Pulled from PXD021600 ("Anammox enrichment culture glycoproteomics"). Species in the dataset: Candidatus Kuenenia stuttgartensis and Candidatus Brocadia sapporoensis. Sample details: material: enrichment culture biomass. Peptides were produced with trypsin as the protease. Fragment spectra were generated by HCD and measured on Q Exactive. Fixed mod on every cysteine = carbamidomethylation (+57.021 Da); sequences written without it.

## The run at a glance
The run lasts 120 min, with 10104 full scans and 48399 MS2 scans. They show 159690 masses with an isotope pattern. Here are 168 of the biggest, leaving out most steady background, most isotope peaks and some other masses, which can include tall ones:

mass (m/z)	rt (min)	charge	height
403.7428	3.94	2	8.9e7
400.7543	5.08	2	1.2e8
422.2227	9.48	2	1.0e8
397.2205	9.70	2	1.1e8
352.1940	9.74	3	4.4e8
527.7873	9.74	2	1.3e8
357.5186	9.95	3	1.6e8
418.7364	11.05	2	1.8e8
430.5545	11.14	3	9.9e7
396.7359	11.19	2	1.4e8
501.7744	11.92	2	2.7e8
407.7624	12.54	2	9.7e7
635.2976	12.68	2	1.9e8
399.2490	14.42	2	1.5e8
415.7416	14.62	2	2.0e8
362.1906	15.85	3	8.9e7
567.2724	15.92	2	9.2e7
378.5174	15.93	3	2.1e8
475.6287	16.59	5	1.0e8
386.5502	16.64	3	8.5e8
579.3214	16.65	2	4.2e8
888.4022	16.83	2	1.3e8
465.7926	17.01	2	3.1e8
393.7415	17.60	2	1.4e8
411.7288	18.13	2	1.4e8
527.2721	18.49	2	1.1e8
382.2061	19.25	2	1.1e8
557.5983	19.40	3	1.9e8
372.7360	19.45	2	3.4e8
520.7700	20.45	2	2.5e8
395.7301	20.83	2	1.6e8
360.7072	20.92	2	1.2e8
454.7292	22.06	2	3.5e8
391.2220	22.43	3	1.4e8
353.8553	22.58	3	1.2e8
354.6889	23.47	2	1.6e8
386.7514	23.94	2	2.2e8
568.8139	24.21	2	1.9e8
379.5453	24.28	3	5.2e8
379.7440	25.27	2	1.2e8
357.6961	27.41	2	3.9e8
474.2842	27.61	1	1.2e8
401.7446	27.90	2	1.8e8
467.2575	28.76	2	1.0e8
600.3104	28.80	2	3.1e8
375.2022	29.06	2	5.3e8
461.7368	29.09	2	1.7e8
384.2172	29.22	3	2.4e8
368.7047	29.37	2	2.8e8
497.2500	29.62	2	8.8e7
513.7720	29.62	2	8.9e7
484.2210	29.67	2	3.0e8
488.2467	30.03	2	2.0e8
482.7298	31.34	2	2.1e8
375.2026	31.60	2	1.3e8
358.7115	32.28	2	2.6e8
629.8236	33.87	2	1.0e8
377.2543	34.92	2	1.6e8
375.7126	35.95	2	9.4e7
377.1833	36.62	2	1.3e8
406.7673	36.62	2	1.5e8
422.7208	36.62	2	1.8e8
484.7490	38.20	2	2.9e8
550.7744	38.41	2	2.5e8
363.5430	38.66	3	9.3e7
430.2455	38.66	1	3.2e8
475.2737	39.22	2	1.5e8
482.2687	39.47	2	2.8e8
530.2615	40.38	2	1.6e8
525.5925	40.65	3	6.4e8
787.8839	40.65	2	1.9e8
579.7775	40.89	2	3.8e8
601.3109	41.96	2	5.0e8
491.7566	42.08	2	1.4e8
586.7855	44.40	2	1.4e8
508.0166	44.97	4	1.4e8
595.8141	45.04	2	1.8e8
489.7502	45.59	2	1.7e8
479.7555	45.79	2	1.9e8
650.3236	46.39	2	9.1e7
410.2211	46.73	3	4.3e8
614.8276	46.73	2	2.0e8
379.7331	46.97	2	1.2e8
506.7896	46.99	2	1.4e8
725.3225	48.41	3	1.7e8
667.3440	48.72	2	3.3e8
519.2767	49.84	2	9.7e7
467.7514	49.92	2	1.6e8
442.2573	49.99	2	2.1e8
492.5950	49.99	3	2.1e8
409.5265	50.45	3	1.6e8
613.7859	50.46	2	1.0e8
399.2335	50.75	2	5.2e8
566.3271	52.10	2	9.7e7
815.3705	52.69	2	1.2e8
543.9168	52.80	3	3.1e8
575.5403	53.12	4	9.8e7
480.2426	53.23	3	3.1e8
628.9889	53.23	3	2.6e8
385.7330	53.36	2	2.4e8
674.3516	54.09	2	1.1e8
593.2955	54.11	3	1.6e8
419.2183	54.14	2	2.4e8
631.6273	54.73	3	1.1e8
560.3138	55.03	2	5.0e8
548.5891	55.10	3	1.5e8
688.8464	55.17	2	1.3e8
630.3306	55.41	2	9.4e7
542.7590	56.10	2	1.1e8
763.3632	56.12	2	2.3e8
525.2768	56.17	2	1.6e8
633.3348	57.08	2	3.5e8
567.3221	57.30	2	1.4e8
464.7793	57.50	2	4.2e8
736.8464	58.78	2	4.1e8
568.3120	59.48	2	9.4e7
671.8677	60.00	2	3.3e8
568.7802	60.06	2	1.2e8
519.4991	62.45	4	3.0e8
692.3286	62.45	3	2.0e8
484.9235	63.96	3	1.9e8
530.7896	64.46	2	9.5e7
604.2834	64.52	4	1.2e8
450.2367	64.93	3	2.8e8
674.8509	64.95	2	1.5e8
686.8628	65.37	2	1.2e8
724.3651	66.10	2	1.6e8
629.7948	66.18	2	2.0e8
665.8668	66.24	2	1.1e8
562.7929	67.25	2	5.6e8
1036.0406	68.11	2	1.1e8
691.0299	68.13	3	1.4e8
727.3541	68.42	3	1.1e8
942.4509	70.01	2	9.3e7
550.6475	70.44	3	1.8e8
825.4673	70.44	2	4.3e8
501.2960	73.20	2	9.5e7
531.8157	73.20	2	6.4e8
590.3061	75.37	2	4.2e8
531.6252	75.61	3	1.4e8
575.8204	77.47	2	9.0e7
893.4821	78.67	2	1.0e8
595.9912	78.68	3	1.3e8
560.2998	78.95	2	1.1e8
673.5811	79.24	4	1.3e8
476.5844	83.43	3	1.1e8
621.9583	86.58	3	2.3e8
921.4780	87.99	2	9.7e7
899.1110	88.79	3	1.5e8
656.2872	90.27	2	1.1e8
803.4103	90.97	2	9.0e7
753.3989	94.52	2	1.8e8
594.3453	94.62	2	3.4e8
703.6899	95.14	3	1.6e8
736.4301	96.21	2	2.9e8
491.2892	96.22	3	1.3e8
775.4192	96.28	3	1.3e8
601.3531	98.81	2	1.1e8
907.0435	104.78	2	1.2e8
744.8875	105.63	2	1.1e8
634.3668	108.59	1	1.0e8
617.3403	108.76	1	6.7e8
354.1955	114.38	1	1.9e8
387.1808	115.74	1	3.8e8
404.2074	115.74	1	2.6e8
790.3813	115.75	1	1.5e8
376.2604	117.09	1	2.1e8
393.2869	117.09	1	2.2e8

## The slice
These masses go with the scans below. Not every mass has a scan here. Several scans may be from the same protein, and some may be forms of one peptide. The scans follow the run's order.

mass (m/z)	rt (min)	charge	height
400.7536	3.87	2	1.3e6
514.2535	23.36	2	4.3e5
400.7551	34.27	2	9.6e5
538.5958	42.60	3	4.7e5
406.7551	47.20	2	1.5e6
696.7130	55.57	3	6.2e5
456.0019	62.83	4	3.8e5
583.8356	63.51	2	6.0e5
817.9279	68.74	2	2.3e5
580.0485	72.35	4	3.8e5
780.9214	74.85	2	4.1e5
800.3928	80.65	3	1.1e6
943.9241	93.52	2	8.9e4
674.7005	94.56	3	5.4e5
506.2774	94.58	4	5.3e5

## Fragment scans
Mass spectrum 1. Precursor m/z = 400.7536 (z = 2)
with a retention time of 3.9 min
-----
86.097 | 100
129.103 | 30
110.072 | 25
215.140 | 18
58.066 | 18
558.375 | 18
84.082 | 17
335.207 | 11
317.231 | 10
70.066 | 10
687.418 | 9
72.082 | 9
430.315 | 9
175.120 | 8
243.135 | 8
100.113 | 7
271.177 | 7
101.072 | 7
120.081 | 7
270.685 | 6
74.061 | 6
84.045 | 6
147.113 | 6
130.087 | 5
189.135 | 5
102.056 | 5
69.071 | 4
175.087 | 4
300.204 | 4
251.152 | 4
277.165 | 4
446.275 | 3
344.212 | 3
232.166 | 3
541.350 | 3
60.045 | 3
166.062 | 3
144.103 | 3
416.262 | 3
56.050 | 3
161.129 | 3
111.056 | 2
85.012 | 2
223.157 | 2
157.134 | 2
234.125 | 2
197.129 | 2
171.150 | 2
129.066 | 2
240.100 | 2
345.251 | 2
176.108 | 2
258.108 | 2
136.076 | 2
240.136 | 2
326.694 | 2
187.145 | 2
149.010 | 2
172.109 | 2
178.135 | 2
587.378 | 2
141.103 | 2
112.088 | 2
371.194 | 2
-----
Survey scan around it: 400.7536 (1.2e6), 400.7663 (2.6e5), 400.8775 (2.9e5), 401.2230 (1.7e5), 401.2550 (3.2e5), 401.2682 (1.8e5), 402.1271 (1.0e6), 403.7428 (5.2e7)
ID: LTVALAGR
Estimated confidence: good
From: ATP-dependent zinc metalloprotease FtsH (FtsH, Q1Q1P0, Kuenenia stuttgartiensis)
Interpreted peaks:
  175.12 y1
  416.26 y4
  687.42 y7
  344.21 y7++
  215.14 b2
  335.21 y7-H2O++
  197.13 b2-H2O
  187.15 a2
  72.08 V immonium
  74.06 T immonium
  86.10 L/I immonium
  112.09 R-NH3 immonium

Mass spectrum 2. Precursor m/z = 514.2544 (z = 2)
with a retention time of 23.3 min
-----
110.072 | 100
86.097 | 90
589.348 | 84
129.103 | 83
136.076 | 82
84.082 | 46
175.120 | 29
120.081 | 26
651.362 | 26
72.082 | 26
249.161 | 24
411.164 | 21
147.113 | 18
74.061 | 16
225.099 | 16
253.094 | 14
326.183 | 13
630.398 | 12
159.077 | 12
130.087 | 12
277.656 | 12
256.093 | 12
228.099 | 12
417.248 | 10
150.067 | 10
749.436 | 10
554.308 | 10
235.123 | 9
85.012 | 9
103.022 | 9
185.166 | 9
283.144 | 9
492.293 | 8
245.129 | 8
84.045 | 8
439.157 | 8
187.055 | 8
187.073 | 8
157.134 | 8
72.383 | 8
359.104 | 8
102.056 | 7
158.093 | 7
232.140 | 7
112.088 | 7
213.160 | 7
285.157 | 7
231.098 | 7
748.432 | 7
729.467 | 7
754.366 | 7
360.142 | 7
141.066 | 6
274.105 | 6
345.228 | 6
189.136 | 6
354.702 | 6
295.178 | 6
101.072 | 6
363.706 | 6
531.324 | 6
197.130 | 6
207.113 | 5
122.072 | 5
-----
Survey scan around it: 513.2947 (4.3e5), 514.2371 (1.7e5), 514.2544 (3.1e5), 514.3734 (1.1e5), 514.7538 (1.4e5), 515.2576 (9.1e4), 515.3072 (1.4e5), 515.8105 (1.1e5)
ID: GEDHPFLGR
Estimated confidence: firm
From: ATP-dependent zinc metalloprotease FtsH (FtsH, Q1Q1P0, Kuenenia stuttgartiensis)
Interpreted peaks:
  175.12 y1
  232.14 y2
  345.23 y3
  492.29 y4
  589.35 y5
  295.18 y5++
  363.71 y6++
  187.07 b2
  439.16 b4
  158.09 y1-NH3
  159.08 a2
  274.11 a3
  411.16 a4
  84.05 E-H2O immonium
  86.10 L/I immonium
  102.06 E immonium
  110.07 H immonium
  112.09 R-NH3 immonium
  120.08 F immonium

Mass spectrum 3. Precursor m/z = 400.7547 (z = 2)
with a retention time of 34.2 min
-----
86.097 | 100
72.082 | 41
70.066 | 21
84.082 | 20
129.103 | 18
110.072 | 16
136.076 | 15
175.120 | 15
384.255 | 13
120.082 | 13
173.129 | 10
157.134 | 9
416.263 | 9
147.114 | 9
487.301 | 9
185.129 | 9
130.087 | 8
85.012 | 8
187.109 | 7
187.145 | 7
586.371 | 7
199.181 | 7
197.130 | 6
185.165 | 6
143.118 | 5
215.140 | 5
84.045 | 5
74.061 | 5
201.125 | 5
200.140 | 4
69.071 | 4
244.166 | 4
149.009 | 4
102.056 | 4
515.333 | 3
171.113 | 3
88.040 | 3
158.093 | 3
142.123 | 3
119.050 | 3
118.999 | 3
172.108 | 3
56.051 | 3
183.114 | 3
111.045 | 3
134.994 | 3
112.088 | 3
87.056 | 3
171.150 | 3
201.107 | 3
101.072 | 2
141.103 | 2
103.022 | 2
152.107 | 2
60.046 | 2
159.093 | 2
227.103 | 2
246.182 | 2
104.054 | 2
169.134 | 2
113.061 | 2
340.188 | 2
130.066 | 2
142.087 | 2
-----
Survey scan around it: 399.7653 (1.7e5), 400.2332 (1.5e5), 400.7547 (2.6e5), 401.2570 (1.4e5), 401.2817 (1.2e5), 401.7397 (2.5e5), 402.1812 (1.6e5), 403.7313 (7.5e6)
The same precursor as scan 1, but 30 min later. The peaks in common include that scan's b2, y1 and y4.
ID: LTVALAGR
Estimated confidence: firm
From: ATP-dependent zinc metalloprotease FtsH (FtsH, Q1Q1P0, Kuenenia stuttgartiensis)
Interpreted peaks:
  175.12 y1
  416.26 y4
  487.30 y5
  586.37 y6
  215.14 b2
  158.09 y1-NH3
  197.13 b2-H2O
  187.15 a2
  143.12 int. VA-CO
  157.13 int. AL-CO
  171.11 int. VA
  173.13 int. TV-CO
  183.11 int. TV-H2O
  185.13 int. AL
  201.13 int. TV
  72.08 V immonium
  74.06 T immonium
  86.10 L/I immonium
  112.09 R-NH3 immonium

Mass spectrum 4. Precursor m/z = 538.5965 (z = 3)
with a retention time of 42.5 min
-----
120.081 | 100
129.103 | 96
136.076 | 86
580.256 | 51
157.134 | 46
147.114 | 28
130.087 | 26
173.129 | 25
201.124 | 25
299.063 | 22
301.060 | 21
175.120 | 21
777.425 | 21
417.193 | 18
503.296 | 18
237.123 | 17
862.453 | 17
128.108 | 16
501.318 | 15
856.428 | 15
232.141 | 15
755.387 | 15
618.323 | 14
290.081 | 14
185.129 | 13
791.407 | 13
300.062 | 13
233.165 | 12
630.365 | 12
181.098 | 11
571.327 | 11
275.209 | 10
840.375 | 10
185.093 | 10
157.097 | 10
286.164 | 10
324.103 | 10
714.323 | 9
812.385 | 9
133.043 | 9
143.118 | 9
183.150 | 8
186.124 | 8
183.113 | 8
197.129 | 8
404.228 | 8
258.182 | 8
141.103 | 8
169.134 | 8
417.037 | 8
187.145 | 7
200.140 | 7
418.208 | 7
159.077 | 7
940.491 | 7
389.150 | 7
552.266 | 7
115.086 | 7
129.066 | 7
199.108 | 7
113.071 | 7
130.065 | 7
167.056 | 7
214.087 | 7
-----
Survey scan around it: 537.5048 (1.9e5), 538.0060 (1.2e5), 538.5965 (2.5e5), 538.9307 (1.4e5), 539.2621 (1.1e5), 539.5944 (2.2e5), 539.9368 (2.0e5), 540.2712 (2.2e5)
ID: VTYCEVAGMDNVKK
Estimated confidence: good
From: ATP-dependent zinc metalloprotease FtsH (FtsH, Q1Q1P0, Kuenenia stuttgartiensis)
Interpreted peaks:
  147.11 y1
  275.21 y2
  791.41 y7
  862.45 y8
  201.12 b2
  129.10 y1-H2O
  130.09 y1-NH3
  258.18 y2-NH3
  183.11 b2-H2O
  173.13 a2
  389.15 int. CEV
  133.04 C(cam) immonium
  136.08 Y immonium

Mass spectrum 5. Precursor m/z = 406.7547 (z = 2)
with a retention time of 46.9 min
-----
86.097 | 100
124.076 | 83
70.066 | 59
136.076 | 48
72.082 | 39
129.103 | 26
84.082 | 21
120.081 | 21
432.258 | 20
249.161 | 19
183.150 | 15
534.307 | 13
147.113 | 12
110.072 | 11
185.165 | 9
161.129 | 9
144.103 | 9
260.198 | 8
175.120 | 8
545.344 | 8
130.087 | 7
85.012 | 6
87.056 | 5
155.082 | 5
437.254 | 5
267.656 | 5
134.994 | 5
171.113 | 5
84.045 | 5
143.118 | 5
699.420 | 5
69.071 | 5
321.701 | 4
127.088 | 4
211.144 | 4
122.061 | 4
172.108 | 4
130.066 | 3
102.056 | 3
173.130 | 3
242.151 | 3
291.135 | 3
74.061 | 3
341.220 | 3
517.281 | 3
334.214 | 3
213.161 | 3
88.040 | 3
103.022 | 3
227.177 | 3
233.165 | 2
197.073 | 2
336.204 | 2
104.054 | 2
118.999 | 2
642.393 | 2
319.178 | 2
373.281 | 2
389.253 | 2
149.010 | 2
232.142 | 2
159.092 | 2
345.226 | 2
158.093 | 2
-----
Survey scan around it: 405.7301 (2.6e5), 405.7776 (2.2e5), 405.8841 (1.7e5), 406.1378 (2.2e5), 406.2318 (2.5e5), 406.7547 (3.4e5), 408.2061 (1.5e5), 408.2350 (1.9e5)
ID: IGPLSLGR
Estimated confidence: firm
From: ATP-dependent zinc metalloprotease FtsH (FtsH, Q1Q1P0, Kuenenia stuttgartiensis)
Interpreted peaks:
  175.12 y1
  232.14 y2
  345.23 y3
  432.26 y4
  545.34 y5
  642.39 y6
  321.70 y6++
  699.42 y7
  171.11 b2
  158.09 y1-NH3
  143.12 a2
  70.07 P immonium
  86.10 L/I immonium

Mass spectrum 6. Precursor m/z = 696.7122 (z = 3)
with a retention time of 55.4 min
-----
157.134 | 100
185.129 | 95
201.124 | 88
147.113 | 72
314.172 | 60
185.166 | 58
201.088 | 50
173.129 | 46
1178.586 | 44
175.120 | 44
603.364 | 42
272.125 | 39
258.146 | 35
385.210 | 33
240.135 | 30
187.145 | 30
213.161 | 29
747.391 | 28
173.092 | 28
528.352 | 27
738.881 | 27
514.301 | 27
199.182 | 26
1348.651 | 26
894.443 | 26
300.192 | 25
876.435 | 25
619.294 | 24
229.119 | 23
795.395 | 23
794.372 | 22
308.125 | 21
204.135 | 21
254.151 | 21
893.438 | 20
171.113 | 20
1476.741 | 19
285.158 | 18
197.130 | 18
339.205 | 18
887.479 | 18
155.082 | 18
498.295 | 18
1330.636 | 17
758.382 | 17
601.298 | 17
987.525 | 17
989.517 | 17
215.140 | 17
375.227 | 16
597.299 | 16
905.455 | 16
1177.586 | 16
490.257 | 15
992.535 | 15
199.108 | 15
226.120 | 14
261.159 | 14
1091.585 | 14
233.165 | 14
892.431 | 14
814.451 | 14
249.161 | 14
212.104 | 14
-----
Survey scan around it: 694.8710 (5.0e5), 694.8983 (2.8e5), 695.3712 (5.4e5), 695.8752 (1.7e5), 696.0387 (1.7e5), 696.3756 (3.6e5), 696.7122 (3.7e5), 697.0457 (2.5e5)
ID: LAEALIKEETLEKEDVEK isolated at M+1
Estimated confidence: firm
From: ATP-dependent zinc metalloprotease FtsH (FtsH, Q1Q1P0, Kuenenia stuttgartiensis)
Interpreted peaks:
  147.11 y1
  375.23 y3
  490.26 y4
  619.29 y5
  747.39 y6
  876.44 y7
  989.52 y8
  1348.65 y11
  1476.74 y12
  738.88 y12++
  887.48 y15++
  987.53 y17++
  185.13 b2
  314.17 b3
  385.21 b4
  498.30 b5
  258.15 y2-H2O
  601.30 y10-H2O++
  1330.64 y11-H2O
  157.13 a2
  272.13 int. AEA

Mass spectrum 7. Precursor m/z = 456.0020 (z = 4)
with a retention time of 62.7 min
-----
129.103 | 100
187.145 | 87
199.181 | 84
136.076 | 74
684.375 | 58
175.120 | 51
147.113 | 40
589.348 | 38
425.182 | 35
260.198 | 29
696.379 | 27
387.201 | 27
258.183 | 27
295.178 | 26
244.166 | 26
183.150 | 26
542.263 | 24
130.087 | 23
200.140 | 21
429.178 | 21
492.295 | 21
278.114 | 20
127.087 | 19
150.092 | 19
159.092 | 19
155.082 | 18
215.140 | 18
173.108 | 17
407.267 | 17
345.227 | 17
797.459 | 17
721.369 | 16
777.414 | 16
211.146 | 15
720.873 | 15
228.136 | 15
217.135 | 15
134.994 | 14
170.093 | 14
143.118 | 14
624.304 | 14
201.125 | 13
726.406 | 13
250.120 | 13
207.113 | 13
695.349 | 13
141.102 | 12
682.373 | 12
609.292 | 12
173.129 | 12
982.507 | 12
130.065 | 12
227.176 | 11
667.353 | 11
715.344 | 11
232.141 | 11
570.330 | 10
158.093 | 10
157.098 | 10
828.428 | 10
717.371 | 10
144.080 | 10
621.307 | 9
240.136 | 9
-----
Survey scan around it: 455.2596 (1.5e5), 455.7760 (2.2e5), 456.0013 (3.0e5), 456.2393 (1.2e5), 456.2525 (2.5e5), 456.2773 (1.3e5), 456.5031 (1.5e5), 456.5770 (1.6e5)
Relative to scan 2, the neutral mass is about 793.48 Da heavier. Shared peaks include that scan's y1, y2, y3, y4, y5 and y5++.
ID: IGPLSLGRGEDHPFLGR
Estimated confidence: firm
From: ATP-dependent zinc metalloprotease FtsH (FtsH, Q1Q1P0, Kuenenia stuttgartiensis)
Interpreted peaks:
  175.12 y1
  232.14 y2
  345.23 y3
  492.30 y4
  589.35 y5
  295.18 y5++
  726.41 y6
  720.87 y13++
  777.41 y14++
  158.09 y1-NH3
  143.12 a2
  721.37 y13++ M+1

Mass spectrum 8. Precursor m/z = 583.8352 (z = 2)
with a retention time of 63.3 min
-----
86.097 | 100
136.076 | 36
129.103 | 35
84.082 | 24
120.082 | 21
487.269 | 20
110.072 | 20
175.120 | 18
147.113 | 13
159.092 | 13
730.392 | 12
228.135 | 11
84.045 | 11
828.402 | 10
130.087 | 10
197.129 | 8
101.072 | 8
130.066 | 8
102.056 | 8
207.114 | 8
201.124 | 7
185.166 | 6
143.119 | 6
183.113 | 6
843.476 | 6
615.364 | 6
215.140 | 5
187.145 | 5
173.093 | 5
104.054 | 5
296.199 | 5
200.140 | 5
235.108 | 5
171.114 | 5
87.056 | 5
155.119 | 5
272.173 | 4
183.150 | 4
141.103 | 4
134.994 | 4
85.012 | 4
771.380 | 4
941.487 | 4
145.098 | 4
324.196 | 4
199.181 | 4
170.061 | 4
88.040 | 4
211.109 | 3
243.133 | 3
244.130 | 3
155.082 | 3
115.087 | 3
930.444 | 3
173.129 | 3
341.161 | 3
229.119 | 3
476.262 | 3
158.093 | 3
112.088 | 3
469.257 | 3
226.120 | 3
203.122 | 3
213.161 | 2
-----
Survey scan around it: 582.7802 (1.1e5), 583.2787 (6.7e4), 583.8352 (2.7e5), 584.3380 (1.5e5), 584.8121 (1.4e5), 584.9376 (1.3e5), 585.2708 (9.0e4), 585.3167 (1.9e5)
ID: (pyro)-QLVIDKPGWK
Estimated confidence: firm
From: ATP-dependent zinc metalloprotease FtsH (FtsH, Q1Q1P0, Kuenenia stuttgartiensis)
Interpreted peaks:
  147.11 y1
  487.27 y4
  615.36 y5
  730.39 y6
  843.48 y7
  324.20 b3
  129.10 y1-H2O
  130.09 y1-NH3
  469.26 y4-H2O
  207.11 b2-H2O
  84.05 a1
  197.13 a2
  296.20 a3
  341.16 int. PGW
  84.08 K-NH3 immonium
  86.10 L/I immonium
  88.04 D immonium
  101.07 Q immonium
  159.09 W immonium

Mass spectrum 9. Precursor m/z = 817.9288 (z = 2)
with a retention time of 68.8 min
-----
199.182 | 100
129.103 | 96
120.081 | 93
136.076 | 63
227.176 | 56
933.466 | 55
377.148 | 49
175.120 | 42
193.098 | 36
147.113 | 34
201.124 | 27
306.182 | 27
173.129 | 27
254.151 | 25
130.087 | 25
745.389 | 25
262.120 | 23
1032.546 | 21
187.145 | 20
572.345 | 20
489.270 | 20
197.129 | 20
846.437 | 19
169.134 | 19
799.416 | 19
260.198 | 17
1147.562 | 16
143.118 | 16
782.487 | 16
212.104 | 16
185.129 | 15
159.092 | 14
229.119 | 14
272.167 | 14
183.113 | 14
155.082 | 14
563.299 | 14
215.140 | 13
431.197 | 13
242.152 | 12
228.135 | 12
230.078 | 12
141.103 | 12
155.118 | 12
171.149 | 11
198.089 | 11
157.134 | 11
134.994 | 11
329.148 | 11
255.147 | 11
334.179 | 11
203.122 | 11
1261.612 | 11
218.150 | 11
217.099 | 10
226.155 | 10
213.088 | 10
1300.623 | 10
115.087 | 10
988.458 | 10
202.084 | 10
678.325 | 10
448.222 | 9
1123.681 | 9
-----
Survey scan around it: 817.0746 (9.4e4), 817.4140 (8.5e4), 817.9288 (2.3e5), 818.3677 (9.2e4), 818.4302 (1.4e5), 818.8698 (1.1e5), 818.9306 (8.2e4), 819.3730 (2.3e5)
ID: LIFNDVSTGAQNDLK
Estimated confidence: firm
From: ATP-dependent zinc metalloprotease FtsH (FtsH, Q1Q1P0, Kuenenia stuttgartiensis)
Interpreted peaks:
  147.11 y1
  260.20 y2
  489.27 y4
  745.39 y7
  846.44 y8
  933.47 y9
  1032.55 y10
  1147.56 y11
  1261.61 y12
  227.18 b2
  129.10 y1-H2O
  130.09 y1-NH3
  199.18 a2
  329.15 int. NDV
  377.15 int. FND
  120.08 F immonium

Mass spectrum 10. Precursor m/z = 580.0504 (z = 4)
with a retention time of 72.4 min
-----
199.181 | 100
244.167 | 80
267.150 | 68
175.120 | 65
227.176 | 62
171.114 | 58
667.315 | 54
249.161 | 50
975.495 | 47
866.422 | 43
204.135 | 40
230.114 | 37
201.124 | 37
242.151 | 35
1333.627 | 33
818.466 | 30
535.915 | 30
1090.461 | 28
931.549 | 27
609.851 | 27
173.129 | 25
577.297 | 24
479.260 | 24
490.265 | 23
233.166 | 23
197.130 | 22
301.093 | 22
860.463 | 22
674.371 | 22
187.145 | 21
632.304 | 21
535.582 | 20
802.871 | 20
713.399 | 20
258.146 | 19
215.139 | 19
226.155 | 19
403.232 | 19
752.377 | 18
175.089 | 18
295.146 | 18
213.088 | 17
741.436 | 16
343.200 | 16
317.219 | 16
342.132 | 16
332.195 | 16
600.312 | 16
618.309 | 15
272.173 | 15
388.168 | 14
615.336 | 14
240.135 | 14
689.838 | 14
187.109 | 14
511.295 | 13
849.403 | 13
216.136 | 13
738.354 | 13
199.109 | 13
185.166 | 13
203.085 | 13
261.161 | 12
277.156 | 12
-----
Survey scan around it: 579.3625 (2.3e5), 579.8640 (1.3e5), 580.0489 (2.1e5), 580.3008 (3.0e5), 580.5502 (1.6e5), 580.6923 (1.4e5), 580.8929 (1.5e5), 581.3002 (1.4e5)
ID: GLAMGVTQILPEEDRHYYPK
Estimated confidence: tentative
From: ATP-dependent zinc metalloprotease FtsH (FtsH, Q1Q1P0, Kuenenia stuttgartiensis), if the peptide is right
Interpreted peaks:
  244.17 y2
  1333.63 y10
  667.32 y10++
  171.11 b2
  242.15 b3
  226.16 y2-H2O
Likely co-fragmented peptide: FFNCLFQGK [z=2] - y2 204.14, b2 295.15, y3 332.20, y4 479.26, y6 752.38, y7 866.42

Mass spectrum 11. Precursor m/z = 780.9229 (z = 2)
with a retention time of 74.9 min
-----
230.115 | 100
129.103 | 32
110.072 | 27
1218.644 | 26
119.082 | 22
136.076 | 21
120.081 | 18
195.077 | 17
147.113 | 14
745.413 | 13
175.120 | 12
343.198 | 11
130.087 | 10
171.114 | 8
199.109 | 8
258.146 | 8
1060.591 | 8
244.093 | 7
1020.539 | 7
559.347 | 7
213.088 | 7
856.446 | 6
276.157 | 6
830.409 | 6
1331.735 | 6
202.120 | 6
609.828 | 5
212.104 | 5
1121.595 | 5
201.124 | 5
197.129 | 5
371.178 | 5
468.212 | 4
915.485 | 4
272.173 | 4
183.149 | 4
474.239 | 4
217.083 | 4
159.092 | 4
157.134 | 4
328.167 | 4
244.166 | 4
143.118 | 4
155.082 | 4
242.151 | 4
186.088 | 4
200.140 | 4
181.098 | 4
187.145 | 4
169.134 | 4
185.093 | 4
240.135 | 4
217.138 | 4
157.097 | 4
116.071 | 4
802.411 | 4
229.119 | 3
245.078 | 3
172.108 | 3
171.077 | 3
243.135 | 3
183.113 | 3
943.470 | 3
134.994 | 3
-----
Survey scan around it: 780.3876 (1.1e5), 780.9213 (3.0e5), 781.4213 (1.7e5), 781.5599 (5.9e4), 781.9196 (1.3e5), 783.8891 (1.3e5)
ID: TQLPTFQGEGLIEK
Estimated confidence: firm
From: ATP-dependent zinc metalloprotease FtsH (FtsH, Q1Q1P0, Kuenenia stuttgartiensis)
Interpreted peaks:
  147.11 y1
  276.16 y2
  559.35 y5
  745.41 y7
  1020.54 y9
  1121.60 y10
  1218.64 y11
  609.83 y11++
  1331.74 y12
  230.12 b2
  343.20 b3
  129.10 y1-H2O
  130.09 y1-NH3
  258.15 y2-H2O
  856.45 y8-NH3
  212.10 b2-H2O
  213.09 b2-NH3
  202.12 a2
  143.12 int. GL-CO
  171.11 int. GL
  181.10 int. PT-H2O
  186.09 int. QG
  199.11 int. PT
  242.15 int. QL
  243.14 int. IE
  244.09 int. GEG
  474.24 int. PTFQ
  120.08 F immonium

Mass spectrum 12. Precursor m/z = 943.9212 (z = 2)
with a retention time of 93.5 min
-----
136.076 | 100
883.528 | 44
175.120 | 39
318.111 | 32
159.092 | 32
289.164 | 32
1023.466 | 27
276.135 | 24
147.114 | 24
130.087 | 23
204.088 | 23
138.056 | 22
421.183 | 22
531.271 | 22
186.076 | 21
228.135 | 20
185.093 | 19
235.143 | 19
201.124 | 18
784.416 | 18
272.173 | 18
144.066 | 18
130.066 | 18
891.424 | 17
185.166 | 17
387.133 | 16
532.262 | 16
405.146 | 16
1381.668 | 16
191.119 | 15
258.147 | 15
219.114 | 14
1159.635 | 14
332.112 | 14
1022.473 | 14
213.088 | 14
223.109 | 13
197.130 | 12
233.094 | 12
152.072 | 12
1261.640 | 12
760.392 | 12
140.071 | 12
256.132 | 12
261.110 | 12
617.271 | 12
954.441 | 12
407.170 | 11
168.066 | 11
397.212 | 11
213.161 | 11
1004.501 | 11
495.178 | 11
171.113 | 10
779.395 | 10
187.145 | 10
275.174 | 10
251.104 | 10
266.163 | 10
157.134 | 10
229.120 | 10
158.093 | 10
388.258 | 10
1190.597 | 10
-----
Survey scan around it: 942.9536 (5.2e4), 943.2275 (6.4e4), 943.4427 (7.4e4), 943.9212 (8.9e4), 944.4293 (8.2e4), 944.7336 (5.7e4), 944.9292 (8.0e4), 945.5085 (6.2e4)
ID: YSEDMAWLMDQEIQK
Estimated confidence: firm
From: ATP-dependent zinc metalloprotease FtsH (FtsH, Q1Q1P0, Kuenenia stuttgartiensis)
Interpreted peaks:
  147.11 y1
  275.17 y2
  388.26 y3
  760.39 y6
  891.42 y7
  1004.50 y8
  1190.60 y9
  1261.64 y10
  251.10 b2
  495.18 b4
  130.09 y1-NH3
  258.15 y2-NH3
  233.09 b2-H2O
  223.11 a2
  318.11 int. DMA
  332.11 int. SED
  136.08 Y immonium
  159.09 W immonium

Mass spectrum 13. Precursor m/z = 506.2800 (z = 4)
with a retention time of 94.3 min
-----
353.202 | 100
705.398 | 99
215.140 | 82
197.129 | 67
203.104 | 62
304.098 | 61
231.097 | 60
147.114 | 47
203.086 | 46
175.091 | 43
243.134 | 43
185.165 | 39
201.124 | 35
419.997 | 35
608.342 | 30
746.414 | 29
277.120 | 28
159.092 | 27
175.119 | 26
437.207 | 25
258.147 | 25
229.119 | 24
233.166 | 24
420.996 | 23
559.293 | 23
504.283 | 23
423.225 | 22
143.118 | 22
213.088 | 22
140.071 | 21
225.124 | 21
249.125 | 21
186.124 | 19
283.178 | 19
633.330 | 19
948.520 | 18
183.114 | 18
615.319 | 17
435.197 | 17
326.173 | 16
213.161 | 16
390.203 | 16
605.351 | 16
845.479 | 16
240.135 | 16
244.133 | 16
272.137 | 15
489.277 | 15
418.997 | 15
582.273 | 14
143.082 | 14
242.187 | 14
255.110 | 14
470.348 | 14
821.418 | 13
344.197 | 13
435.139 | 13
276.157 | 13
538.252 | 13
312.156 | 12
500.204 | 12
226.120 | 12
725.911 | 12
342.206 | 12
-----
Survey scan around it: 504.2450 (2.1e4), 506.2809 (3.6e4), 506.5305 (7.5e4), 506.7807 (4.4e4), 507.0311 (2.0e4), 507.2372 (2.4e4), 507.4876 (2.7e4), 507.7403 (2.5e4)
ID: ELTEVIEFLKDPGKFEK
Estimated confidence: firm
From: ATP-dependent zinc metalloprotease FtsH (FtsH, Q1Q1P0, Kuenenia stuttgartiensis)
Interpreted peaks:
  147.11 y1
  276.16 y2
  423.23 y3
  608.34 y5
  705.40 y6
  353.20 y6++
  948.52 y8
  725.91 y12++
  243.13 b2
  258.15 y2-H2O
  344.20 y6-H2O++
  225.12 b2-H2O
  326.17 b3-H2O
  215.14 a2
  283.18 int. PGK
  342.21 int. EVI
  390.20 int. IEF
  489.28 int. VIEF
  504.28 int. FLKD
  559.29 int. PGKFE

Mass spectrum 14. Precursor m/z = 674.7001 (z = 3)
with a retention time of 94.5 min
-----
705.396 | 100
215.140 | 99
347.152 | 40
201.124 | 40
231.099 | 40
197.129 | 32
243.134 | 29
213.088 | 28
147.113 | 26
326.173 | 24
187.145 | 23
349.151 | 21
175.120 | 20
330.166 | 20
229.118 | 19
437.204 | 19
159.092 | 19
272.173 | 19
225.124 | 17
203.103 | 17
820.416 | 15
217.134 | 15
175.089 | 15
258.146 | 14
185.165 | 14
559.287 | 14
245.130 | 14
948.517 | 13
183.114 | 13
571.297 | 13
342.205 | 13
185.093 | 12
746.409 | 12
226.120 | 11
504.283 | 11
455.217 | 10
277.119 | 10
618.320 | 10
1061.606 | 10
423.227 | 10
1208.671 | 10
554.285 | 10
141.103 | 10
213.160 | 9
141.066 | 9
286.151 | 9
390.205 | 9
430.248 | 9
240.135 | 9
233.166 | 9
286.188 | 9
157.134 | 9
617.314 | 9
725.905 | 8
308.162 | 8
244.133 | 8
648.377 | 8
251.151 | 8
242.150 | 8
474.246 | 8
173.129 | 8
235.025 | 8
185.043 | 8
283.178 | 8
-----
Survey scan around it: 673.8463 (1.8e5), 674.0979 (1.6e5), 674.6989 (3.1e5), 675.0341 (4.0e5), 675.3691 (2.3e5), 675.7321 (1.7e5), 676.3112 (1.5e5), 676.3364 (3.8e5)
Same neutral mass as scan 13, at another charge and at about the same time. Recurring here: that scan's b2, y1, y3, y6, y8 and y12++.
ID: ELTEVIEFLKDPGKFEK
Estimated confidence: firm
From: ATP-dependent zinc metalloprotease FtsH (FtsH, Q1Q1P0, Kuenenia stuttgartiensis)
Interpreted peaks:
  147.11 y1
  423.23 y3
  705.40 y6
  820.42 y7
  948.52 y8
  1061.61 y9
  1208.67 y10
  725.91 y12++
  243.13 b2
  258.15 y2-H2O
  225.12 b2-H2O
  326.17 b3-H2O
  455.22 b4-H2O
  554.29 b5-H2O
  215.14 a2
  283.18 int. PGK
  330.17 int. TEV
  342.21 int. EVI
  390.21 int. IEF
  430.25 int. PGKF
  504.28 int. FLKD
  559.29 int. PGKFE

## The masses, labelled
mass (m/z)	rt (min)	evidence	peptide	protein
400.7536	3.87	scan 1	LTVALAGR	FtsH
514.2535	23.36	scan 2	GEDHPFLGR	FtsH
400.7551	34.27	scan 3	LTVALAGR	FtsH
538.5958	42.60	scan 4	VTYCEVAGMDNVKK	FtsH
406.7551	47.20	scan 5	IGPLSLGR	FtsH
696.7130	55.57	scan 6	LAEALIKEETLEKEDVEK isolated at M+1	FtsH
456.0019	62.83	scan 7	IGPLSLGRGEDHPFLGR	FtsH
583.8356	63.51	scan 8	(pyro)-QLVIDKPGWK	FtsH
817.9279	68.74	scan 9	LIFNDVSTGAQNDLK	FtsH
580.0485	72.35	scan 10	GLAMGVTQILPEEDRHYYPK (uncertain)	FtsH, if the peptide is right
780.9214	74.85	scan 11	TQLPTFQGEGLIEK	FtsH
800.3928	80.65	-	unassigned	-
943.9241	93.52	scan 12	YSEDMAWLMDQEIQK	FtsH
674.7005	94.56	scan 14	ELTEVIEFLKDPGKFEK	FtsH
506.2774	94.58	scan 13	ELTEVIEFLKDPGKFEK	FtsH

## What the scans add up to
- Scans 1, 2, 3, 4, 5, 6, 7, 8, 9, 11, 12, 13 and 14: 11 peptides of ATP-dependent zinc metalloprotease FtsH (FtsH, Q1Q1P0, Kuenenia stuttgartiensis). These scans cover residues 109-122, 193-223, 360-369, 509-516, 521-535, 554-570, 578-592 and 615-632 of its 637 residues. Scan 10 may belong here too.